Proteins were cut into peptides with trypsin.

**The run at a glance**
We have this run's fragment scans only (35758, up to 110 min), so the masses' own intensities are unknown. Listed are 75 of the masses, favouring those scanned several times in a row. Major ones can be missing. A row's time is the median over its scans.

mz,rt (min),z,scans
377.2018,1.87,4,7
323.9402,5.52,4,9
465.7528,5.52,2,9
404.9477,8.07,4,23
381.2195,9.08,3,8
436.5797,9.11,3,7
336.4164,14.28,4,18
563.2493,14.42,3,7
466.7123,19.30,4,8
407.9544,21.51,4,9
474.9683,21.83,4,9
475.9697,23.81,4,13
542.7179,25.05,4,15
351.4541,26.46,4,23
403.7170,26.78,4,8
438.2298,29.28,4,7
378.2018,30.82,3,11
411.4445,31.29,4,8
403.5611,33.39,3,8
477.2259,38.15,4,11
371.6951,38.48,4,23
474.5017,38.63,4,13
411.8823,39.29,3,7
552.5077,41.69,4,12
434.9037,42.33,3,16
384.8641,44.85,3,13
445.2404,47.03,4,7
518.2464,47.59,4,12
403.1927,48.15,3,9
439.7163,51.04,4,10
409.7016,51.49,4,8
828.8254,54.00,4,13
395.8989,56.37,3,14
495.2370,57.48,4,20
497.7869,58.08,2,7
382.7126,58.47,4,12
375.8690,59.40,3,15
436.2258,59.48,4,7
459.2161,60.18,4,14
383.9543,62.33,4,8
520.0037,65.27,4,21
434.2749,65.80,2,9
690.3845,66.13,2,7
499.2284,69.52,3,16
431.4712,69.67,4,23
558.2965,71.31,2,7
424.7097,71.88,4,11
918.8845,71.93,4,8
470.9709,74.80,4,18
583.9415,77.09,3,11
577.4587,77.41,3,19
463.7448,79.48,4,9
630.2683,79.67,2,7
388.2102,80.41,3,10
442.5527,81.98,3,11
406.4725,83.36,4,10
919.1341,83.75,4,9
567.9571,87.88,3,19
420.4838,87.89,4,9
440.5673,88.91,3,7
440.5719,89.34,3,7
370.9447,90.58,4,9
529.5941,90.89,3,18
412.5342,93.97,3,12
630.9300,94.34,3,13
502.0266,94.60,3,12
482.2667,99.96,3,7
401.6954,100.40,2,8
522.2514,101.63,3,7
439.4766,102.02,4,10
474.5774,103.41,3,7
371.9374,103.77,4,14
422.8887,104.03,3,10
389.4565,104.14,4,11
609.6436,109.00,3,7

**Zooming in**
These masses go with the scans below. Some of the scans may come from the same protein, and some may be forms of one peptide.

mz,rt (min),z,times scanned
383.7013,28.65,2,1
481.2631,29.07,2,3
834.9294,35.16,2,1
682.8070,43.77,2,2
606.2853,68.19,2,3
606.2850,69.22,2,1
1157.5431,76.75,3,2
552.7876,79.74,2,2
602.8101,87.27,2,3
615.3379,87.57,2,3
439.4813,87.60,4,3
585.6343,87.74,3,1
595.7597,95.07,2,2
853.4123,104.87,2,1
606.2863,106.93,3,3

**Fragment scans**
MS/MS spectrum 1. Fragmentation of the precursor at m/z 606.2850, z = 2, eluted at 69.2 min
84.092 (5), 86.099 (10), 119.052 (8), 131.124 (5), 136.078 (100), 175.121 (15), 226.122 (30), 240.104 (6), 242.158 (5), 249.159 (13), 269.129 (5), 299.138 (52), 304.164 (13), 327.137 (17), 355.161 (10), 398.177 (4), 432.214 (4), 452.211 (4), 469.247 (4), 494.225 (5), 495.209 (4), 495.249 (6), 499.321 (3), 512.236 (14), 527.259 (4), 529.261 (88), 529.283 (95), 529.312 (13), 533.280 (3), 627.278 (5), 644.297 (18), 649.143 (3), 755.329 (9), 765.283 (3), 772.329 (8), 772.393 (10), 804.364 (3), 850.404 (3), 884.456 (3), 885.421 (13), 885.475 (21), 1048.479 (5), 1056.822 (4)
Peptide call: YYLQDPQER, probability 0.99
Identified fragments:
y(1) 175.12
y(2) 304.16
y(3) 432.21
y(4) 529.28
y(5) 644.30
b(2) 327.14
y(5)-NH3 627.28
y(6)-NH3 755.33
a(2) 299.14
internal PQ 226.12
internal PQE 355.16
imm. L/I 86.10
imm. Y 136.08

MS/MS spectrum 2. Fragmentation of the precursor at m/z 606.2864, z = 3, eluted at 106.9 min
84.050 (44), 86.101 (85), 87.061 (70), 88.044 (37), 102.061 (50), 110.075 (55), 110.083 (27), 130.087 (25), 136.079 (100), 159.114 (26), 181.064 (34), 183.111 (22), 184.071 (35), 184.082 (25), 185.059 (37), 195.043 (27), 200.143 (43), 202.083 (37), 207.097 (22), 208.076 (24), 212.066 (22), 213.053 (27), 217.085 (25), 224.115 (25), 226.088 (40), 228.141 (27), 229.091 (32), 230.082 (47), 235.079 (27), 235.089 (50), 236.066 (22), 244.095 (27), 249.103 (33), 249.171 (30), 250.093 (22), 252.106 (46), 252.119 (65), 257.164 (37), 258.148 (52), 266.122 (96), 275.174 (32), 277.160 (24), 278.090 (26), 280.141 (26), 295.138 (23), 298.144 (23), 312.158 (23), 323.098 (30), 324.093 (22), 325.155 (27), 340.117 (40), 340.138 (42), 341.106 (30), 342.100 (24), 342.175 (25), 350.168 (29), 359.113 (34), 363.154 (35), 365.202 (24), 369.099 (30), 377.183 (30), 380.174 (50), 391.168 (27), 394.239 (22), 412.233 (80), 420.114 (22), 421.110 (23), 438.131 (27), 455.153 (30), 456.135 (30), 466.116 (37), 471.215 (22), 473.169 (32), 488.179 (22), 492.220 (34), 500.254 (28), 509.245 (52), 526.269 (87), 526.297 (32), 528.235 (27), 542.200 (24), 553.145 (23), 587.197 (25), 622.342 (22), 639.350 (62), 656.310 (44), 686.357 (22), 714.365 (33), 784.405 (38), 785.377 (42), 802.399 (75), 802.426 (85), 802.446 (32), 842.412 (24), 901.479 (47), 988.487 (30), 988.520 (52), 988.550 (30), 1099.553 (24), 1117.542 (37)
Peptide call: NDENNLESVYINHQK, probability 0.99
Identified fragments:
y(2) 275.17
y(3) 412.23
y(4) 526.27
y(5) 639.35
y(6) 802.43
y(7) 901.48
y(8) 988.52
y(9) 1117.54
b(2) 230.08
b(3) 359.11
b(4) 473.17
b(5) 587.20
y(1)-NH3 130.09
y(2)-NH3 258.15
y(4)-NH3 509.25
y(5)-NH3 622.34
y(9)-H2O 1099.55
y(13)-H2O²⁺ 785.38
b(2)-H2O 212.07
b(2)-NH3 213.05
b(3)-H2O 341.11
b(4)-H2O 455.15
b(4)-NH3 456.14
a(2) 202.08
internal NNL 342.18
internal SVY 350.17
internal ENNL 471.22

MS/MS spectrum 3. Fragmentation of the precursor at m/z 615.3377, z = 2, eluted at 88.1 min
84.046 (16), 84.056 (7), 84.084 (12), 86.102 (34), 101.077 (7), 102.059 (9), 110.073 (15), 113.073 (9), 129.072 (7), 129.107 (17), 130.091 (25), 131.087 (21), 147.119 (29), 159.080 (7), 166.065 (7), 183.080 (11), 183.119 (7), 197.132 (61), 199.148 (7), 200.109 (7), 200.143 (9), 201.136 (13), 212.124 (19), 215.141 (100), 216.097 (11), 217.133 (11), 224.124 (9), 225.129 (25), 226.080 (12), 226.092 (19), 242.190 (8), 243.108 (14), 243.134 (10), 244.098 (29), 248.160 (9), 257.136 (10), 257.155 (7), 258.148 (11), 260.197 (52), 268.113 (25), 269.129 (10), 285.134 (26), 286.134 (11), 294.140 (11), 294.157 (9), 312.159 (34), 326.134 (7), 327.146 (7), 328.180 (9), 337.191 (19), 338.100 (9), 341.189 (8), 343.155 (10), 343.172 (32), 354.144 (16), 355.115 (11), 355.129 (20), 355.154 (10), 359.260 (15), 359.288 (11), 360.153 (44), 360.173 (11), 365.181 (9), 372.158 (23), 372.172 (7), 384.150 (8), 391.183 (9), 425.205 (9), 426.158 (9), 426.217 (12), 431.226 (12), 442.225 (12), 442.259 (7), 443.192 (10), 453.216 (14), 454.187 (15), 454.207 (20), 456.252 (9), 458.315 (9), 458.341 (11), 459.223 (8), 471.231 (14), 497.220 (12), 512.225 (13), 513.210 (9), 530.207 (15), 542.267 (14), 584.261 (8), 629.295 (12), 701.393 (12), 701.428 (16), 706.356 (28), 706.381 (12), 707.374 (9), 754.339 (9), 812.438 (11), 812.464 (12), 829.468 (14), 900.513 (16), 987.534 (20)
Peptide call: ELSAQNEVVLK, probability 0.99
Identified fragments:
y(2) 260.20
y(3) 359.26
y(4) 458.34
y(6) 701.43
y(7) 829.47
y(8) 900.51
y(9) 987.53
b(2) 243.13
y(7)-NH3 812.46
b(3)-H2O 312.16
b(7)-H2O 754.34
a(2) 215.14
internal NEVV 442.23

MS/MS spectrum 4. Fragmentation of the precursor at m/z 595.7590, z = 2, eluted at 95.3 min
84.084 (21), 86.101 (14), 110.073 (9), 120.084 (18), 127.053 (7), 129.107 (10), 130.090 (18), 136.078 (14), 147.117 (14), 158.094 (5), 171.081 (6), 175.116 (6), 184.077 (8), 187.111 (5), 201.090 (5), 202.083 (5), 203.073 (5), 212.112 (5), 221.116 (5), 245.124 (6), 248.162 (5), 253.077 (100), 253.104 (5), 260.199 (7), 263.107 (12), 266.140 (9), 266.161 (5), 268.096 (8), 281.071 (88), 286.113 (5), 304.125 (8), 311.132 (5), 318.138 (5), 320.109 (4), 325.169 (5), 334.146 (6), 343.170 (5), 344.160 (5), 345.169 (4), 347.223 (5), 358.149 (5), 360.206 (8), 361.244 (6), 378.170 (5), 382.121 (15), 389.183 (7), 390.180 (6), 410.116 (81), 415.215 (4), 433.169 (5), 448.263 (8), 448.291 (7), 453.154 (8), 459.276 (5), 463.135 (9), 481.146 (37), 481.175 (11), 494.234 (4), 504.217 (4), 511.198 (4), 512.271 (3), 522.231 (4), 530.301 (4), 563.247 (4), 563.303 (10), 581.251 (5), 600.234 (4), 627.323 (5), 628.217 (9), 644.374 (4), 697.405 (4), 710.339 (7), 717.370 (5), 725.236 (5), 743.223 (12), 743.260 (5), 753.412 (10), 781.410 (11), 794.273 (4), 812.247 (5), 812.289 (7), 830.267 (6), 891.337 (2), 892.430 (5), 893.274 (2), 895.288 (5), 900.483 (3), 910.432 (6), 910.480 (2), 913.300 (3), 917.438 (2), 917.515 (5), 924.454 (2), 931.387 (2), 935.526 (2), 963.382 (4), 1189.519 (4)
Peptide call: C(pyrocam)HEAFDSTLK, probability 0.65 / other, probability 0.35
Identified fragments:
y(2) 260.20
y(3) 361.24
y(5) 563.30
y(7) 781.41
b(2) 281.07
b(3) 410.12
b(4) 481.15
b(5) 628.22
b(6) 743.26
b(7) 830.27
y(8)-H2O 892.43
b(4)-H2O 463.14
b(6)-H2O 725.24
b(8)-H2O 913.30
a(2) 253.08
a(3) 382.12
a(4) 453.15
imm. H 110.07

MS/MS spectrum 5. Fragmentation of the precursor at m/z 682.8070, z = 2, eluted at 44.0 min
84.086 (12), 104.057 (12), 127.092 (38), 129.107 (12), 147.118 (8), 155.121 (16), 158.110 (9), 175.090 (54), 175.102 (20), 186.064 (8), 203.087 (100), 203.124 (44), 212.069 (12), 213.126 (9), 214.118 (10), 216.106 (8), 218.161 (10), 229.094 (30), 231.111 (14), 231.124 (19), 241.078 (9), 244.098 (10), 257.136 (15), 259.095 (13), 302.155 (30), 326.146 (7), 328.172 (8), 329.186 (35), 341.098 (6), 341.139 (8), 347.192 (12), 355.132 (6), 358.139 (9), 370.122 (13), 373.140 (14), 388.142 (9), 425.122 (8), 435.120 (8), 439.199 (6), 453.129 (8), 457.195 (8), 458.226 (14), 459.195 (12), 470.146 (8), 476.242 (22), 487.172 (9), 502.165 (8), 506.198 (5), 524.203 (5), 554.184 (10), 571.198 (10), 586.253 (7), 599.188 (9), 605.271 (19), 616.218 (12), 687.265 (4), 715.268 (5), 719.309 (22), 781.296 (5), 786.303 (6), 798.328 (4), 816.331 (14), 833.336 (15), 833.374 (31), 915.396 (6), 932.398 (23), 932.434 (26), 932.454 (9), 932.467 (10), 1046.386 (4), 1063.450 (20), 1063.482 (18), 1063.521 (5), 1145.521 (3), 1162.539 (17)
Peptide call: AMVMVNNEEEAK, probability 0.99
Identified fragments:
y(3) 347.19
y(4) 476.24
y(5) 605.27
y(6) 719.31
y(7) 833.37
y(8) 932.43
y(9) 1063.48
y(10) 1162.54
b(2) 203.09
b(3) 302.16
y(3)-H2O 329.19
y(4)-H2O 458.23
y(7)-NH3 816.33
y(8)-NH3 915.40
y(10)-NH3 1145.52
a(2) 175.09
internal NNE 358.14
internal NEE 373.14

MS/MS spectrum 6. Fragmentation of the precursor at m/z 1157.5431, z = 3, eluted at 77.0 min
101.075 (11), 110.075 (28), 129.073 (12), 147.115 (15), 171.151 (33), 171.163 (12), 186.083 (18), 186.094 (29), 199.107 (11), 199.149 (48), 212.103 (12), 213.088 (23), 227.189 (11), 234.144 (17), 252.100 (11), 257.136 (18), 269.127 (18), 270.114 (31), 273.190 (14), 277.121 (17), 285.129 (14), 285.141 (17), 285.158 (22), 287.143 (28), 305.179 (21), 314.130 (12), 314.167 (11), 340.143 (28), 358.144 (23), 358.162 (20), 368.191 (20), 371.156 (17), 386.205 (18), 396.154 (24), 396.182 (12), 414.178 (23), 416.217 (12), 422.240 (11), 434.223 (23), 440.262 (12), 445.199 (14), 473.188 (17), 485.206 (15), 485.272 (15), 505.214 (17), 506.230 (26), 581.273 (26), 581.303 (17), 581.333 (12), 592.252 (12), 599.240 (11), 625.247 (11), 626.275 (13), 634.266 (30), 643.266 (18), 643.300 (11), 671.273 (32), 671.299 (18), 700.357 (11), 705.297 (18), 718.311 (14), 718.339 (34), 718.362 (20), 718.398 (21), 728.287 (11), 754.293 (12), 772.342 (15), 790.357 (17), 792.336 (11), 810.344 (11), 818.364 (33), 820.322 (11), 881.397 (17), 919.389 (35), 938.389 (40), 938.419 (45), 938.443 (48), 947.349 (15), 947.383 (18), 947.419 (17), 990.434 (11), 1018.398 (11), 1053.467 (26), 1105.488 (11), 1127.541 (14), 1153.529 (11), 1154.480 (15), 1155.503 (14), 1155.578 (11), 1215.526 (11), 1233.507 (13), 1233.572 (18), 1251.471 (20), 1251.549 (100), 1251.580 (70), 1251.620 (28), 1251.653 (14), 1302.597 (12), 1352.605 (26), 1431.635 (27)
Peptide call: none found

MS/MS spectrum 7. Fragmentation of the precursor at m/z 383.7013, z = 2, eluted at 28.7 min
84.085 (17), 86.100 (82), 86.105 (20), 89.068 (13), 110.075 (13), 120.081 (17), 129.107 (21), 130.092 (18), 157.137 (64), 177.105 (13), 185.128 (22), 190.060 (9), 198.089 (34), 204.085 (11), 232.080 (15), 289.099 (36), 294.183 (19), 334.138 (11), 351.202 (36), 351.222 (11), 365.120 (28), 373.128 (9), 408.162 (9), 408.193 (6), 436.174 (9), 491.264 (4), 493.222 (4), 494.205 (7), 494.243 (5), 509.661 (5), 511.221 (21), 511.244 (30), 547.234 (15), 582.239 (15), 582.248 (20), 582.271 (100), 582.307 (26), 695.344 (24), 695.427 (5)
Peptide call: ALAC(cam)GFK, probability 0.95
Identified fragments:
y(2) 294.18
y(3) 351.20
y(5) 582.27
b(2) 185.13
y(4)-H2O 493.22
y(4)-NH3 494.21
internal AC(cam)G 289.10
imm. F 120.08

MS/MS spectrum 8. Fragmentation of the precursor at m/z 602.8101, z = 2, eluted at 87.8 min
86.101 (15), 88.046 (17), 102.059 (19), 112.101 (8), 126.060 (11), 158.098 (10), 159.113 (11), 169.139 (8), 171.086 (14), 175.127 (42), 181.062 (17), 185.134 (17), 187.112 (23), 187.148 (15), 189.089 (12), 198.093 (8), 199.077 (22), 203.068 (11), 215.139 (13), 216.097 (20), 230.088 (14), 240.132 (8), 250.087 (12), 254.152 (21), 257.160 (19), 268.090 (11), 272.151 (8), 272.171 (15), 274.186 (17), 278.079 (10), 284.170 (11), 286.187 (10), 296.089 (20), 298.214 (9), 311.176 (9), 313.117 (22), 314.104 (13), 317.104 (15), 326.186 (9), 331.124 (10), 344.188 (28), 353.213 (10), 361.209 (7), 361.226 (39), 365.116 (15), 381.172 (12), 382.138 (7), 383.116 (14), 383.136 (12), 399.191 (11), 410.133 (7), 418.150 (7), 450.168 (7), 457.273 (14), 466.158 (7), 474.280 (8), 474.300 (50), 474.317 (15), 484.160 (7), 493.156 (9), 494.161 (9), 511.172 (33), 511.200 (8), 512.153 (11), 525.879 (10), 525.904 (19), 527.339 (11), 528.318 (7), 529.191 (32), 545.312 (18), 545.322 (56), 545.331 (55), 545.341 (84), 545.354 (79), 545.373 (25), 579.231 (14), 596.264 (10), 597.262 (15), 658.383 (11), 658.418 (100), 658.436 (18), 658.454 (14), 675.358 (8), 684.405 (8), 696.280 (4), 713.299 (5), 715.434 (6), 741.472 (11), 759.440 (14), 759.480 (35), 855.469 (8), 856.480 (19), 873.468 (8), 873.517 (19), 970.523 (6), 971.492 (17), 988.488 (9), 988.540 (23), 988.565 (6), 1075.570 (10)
Peptide call: ESDNTIALSVR, probability 0.99
Identified fragments:
y(2) 274.19
y(3) 361.23
y(4) 474.30
y(5) 545.34
y(6) 658.42
y(7) 759.48
y(8) 873.52
y(9) 988.54
y(10) 1075.57
y(2)-NH3 257.16
y(3)-NH3 344.19
y(4)-NH3 457.27
y(5)-H2O 527.34
y(5)-NH3 528.32
y(7)-H2O 741.47
y(8)-NH3 856.48
y(9)-H2O 970.52
b(3)-H2O 314.10
b(5)-H2O 529.19
b(7)-H2O 713.30
a(2) 189.09
internal IAL 298.21
internal DNT 331.12

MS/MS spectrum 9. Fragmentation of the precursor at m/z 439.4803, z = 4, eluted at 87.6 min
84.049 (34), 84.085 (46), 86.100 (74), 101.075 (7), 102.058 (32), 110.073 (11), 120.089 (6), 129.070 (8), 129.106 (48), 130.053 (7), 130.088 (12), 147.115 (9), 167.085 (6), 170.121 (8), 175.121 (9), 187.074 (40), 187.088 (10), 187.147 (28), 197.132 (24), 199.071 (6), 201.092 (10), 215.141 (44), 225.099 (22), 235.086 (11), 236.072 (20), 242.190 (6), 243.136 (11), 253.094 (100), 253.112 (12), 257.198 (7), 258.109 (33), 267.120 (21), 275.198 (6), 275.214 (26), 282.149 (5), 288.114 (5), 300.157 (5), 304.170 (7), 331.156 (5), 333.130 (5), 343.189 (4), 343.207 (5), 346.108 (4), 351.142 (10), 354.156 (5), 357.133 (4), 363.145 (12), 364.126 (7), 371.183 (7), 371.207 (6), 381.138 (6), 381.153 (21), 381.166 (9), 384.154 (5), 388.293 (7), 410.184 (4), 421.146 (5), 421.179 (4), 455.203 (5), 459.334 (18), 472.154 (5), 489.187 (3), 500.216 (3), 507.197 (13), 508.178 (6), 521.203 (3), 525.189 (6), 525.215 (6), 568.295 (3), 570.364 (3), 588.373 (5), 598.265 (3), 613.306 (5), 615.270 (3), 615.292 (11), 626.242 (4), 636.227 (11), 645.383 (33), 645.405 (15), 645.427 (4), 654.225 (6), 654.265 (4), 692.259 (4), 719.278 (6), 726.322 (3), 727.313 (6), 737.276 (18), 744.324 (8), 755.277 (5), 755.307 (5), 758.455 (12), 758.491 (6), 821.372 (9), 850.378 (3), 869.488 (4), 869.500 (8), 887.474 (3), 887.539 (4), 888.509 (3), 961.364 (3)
Peptide call: DHQGSETIEIGEAIKK, probability 0.99
Identified fragments:
y(1) 147.12
y(2) 275.21
y(3) 388.29
y(4) 459.33
y(5) 588.37
y(6) 645.38
y(7) 758.49
y(8) 887.54
b(2) 253.09
b(3) 381.15
b(5) 525.22
b(6) 654.27
b(7) 755.31
y(1)-NH3 130.09
y(2)-H2O 257.20
y(5)-H2O 570.36
y(8)-H2O 869.50
b(2)-H2O 235.09
b(3)-H2O 363.15
b(3)-NH3 364.13
b(4)-NH3 421.15
b(5)-H2O 507.20
b(5)-NH3 508.18
b(6)-H2O 636.23
b(7)-H2O 737.28
b(8)-H2O 850.38
a(2) 225.10
internal GEA 258.11
internal EIG-H2O 282.15
internal EIG 300.16
internal HQGS 410.18
imm. L/I 86.10
imm. H 110.07

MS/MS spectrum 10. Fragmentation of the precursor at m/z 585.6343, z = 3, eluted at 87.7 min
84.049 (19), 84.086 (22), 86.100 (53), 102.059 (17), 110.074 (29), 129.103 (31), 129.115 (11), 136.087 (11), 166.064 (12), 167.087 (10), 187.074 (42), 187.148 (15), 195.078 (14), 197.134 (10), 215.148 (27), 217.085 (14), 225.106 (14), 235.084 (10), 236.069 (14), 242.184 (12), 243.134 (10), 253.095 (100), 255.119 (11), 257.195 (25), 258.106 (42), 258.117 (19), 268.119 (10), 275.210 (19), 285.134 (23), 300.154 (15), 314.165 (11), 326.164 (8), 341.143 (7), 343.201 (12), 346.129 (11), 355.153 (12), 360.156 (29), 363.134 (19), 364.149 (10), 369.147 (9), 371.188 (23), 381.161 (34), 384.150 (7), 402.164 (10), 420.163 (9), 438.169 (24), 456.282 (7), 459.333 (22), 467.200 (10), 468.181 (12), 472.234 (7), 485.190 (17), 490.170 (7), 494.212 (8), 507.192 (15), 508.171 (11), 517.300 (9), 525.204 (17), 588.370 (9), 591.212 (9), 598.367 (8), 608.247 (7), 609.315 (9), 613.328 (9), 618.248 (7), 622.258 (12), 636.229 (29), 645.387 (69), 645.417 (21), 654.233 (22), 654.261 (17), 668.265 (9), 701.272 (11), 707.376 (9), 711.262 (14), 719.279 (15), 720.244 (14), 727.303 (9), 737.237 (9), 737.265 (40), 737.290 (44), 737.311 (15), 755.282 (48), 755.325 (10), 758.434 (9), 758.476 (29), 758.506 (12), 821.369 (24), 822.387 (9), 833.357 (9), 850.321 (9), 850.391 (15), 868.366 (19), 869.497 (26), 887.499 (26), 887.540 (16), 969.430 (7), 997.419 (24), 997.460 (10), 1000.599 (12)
Same neutral mass as scan 9, at another charge and at about the same time. Recurring here: that scan's b(2), b(5), y(2), y(4), y(5), y(6) and y(7).
Peptide call: DHQGSETIEIGEAIKK, probability 0.99
Identified fragments:
y(2) 275.21
y(4) 459.33
y(5) 588.37
y(6) 645.39
y(7) 758.48
y(9) 1000.60
b(2) 253.10
b(4) 438.17
b(5) 525.20
b(7) 755.28
b(8) 868.37
b(9) 997.42
y(1)-H2O 129.10
y(2)-H2O 257.20
y(8)-H2O 869.50
b(2)-H2O 235.08
b(4)-H2O 420.16
b(5)-H2O 507.19
b(5)-NH3 508.17
b(6)-H2O 636.23
b(7)-H2O 737.29
b(7)-H2O²⁺ 369.15
a(7) 727.30
a(9) 969.43
internal GEA 258.11
internal EIG 300.15
internal QGSE 402.16

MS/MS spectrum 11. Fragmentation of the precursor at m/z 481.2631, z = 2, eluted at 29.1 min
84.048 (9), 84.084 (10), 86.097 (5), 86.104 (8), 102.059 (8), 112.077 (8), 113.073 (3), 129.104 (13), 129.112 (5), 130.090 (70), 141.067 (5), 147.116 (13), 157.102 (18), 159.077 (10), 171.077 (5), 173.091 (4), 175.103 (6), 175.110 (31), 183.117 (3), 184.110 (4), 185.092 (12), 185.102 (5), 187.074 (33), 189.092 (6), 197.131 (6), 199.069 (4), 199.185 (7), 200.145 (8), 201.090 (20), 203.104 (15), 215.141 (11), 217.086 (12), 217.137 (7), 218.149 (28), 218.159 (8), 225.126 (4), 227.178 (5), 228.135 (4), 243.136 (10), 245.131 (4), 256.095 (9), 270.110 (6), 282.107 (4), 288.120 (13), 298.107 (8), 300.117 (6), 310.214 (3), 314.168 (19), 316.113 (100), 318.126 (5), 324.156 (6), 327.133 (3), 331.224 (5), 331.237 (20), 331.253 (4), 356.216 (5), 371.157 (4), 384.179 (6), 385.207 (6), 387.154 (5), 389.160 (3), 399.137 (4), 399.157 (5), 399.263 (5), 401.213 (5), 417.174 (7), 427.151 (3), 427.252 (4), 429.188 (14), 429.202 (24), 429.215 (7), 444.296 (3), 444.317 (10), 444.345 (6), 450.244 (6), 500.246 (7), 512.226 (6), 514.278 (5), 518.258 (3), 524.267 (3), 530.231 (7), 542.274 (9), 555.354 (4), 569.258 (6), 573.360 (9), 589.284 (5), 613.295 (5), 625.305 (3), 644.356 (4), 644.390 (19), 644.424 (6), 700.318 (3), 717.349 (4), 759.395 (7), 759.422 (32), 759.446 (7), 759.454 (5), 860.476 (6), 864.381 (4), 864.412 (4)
Peptide call: TTDAELIAK, probability 0.99
Identified fragments:
y(2) 218.15
y(3) 331.24
y(4) 444.32
y(5) 573.36
y(6) 644.39
y(7) 759.42
y(8) 860.48
b(2) 203.10
b(3) 318.13
b(4) 389.16
y(5)-H2O 555.35
b(2)-H2O 185.09
b(3)-H2O 300.12
b(4)-H2O 371.16
b(6)-H2O 613.30
a(2) 175.11
internal TDA-H2O 270.11
internal TDA 288.12
internal AEL 314.17
internal DAE 316.11
internal ELI 356.22
internal AELI 427.25
imm. L/I 86.10

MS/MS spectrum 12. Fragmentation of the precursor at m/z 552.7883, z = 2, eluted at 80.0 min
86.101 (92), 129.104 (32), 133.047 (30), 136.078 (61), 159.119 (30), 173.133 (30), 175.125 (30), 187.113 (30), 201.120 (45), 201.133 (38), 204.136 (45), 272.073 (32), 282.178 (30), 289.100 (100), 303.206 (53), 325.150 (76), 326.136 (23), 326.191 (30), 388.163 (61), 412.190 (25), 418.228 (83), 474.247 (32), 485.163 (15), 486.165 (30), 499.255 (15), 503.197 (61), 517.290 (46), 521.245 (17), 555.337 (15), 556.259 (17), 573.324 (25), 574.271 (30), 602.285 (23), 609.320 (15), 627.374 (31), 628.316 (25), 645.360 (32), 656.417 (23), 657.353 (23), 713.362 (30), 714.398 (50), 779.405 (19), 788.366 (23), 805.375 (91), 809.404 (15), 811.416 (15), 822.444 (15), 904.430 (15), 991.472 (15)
Peptide call: LSVC(cam)QVDVGK, probability 0.99
Identified fragments:
y(2) 204.14
y(3) 303.21
y(4) 418.23
y(5) 517.29
y(6) 645.36
y(7) 805.38
y(8) 904.43
y(9) 991.47
b(2) 201.12
y(6)-NH3 628.32
y(7)-NH3 788.37
b(3)-H2O 282.18
internal VC(cam)Q 388.16

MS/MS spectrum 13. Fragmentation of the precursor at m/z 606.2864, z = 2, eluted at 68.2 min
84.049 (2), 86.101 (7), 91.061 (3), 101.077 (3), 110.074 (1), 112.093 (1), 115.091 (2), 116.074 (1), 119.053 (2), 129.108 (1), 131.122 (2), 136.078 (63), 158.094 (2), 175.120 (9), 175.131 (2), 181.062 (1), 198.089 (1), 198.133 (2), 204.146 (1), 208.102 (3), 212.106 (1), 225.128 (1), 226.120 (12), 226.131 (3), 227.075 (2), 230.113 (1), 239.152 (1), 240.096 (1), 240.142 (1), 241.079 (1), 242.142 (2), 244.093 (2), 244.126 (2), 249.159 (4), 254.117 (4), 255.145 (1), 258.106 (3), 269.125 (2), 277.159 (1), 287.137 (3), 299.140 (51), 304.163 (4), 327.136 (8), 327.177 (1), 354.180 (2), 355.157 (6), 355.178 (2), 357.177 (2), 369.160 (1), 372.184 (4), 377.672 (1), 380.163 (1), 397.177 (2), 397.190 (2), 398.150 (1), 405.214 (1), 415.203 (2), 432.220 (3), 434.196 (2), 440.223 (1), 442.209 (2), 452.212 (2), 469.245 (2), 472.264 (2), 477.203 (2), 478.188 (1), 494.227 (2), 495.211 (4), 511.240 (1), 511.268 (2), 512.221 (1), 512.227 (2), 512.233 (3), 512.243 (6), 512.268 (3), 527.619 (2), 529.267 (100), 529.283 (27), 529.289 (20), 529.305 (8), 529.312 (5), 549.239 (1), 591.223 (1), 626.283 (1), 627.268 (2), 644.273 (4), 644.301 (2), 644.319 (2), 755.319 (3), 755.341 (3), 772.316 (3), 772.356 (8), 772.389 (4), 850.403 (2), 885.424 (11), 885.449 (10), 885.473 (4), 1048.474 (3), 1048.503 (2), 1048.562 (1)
Same precursor as scan 1. Shared peaks include scan 1's b(2), y(1), y(2), y(3) and y(5).
Peptide call: YYLQDPQER, probability 0.99
Identified fragments:
y(1) 175.12
y(2) 304.16
y(3) 432.22
y(4) 529.27
y(5) 644.30
y(6) 772.36
y(7) 885.45
y(8) 1048.50
b(2) 327.14
b(3) 440.22
y(1)-NH3 158.09
y(2)-NH3 287.14
y(4)-H2O 511.27
y(4)-NH3 512.24
y(5)-H2O 626.28
y(5)-NH3 627.27
y(6)-NH3 755.34
y(6)-H2O²⁺ 377.67
a(2) 299.14
internal PQ 226.12
internal QD 244.09
internal LQD 357.18
internal YLQ 405.21
imm. Y 136.08

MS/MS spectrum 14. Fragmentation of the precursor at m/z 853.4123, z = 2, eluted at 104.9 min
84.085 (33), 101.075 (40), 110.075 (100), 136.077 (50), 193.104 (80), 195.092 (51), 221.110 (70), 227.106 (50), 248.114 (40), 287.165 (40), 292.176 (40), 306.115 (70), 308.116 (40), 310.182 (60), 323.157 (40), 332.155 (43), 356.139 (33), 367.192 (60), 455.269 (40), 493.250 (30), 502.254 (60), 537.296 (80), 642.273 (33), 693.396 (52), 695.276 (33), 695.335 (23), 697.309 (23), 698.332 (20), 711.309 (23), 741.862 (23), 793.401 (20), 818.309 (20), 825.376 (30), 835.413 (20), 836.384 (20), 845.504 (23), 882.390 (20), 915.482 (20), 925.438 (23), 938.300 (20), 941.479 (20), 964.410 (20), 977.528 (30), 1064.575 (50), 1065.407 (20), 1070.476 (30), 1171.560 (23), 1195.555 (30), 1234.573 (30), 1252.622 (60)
Peptide call: STQHGMSNGLGVGIGYK, probability 0.50 / STQHGMSNGLGVGLGYK, probability 0.50
Identified fragments, taking the likeliest candidate:
y(2) 310.18
y(3) 367.19
y(5) 537.30
y(7) 693.40
y(10) 977.53
y(11) 1064.58
y(13) 1252.62
b(6) 642.27
b(11) 1070.48
imm. Y 136.08

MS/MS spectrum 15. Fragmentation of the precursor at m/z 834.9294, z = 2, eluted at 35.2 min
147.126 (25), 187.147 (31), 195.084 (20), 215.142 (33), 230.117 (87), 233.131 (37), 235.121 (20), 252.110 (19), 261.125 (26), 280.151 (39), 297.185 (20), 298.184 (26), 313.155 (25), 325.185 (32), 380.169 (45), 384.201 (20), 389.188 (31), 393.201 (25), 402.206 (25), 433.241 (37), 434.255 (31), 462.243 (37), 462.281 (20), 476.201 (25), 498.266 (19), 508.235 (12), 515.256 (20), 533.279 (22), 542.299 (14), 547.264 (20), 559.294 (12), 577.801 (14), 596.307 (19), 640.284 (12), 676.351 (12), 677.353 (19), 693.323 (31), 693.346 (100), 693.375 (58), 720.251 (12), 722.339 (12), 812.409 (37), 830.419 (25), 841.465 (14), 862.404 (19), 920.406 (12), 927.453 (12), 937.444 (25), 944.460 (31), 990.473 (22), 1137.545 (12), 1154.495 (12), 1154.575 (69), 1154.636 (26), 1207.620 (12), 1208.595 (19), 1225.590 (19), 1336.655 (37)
Peptide call: LTTQAPINHPYQSAK, probability 0.99
Identified fragments:
y(4) 433.24
y(5) 596.31
y(6) 693.35
y(7) 830.42
y(8) 944.46
y(10) 1154.58
y(10)²⁺ 577.80
y(12)²⁺ 677.35
b(2) 215.14
y(7)-H2O 812.41
y(11)-H2O 1207.62
y(11)-NH3 1208.60
y(12)-NH3 1336.66
a(2) 187.15
internal PIN 325.19
internal PINH 462.24

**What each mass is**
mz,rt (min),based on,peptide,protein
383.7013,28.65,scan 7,ALAC(cam)GFK,pheT
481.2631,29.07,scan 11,TTDAELIAK,adk
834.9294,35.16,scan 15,LTTQAPINHPYQSAK,a variant or close relative of pheT
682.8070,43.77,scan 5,AMVMVNNEEEAK,Outer membrane protein (A0A438ZIQ3)
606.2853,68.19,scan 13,YYLQDPQER,Uncharacterized protein (A0AB73RHY1)
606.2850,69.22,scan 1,YYLQDPQER,Uncharacterized protein (A0AB73RHY1)
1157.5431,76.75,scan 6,unknown,-
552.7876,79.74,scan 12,LSVC(cam)QVDVGK,pheT
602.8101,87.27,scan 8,ESDNTIALSVR,a variant or close relative of pheT
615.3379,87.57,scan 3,ELSAQNEVVLK,a variant or close relative of adk
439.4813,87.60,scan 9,DHQGSETIEIGEAIKK,Uncharacterized protein (A0AAE7P7T9)
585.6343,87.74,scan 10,DHQGSETIEIGEAIKK,Uncharacterized protein (A0AAE7P7T9)
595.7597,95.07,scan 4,C(pyrocam)HEAFDSTLK (uncertain),"Uncharacterized protein (A0AB73RHY1), if the peptide is right"
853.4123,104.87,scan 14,STQHGMSNGLGVGIGYK (I or L uncertain),Outer membrane protein (A0A438ZIQ3)
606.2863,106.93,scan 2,NDENNLESVYINHQK,pheT

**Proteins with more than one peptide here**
- Scans 2, 7, 8, 12 and 15: 5 peptides of Phenylalanine--tRNA ligase beta subunit (pheT, P56145) or of its close relatives.
- Scans 3 and 11: 2 peptides of Adenylate kinase (adk, A0A439BQM5) or of its close relatives.
- Scans 5 and 14: 2 peptides of Outer membrane protein (EC574_04840, A0A438ZIQ3). These scans cover residues 564-575 and 1047-1063 of its 1229 residues.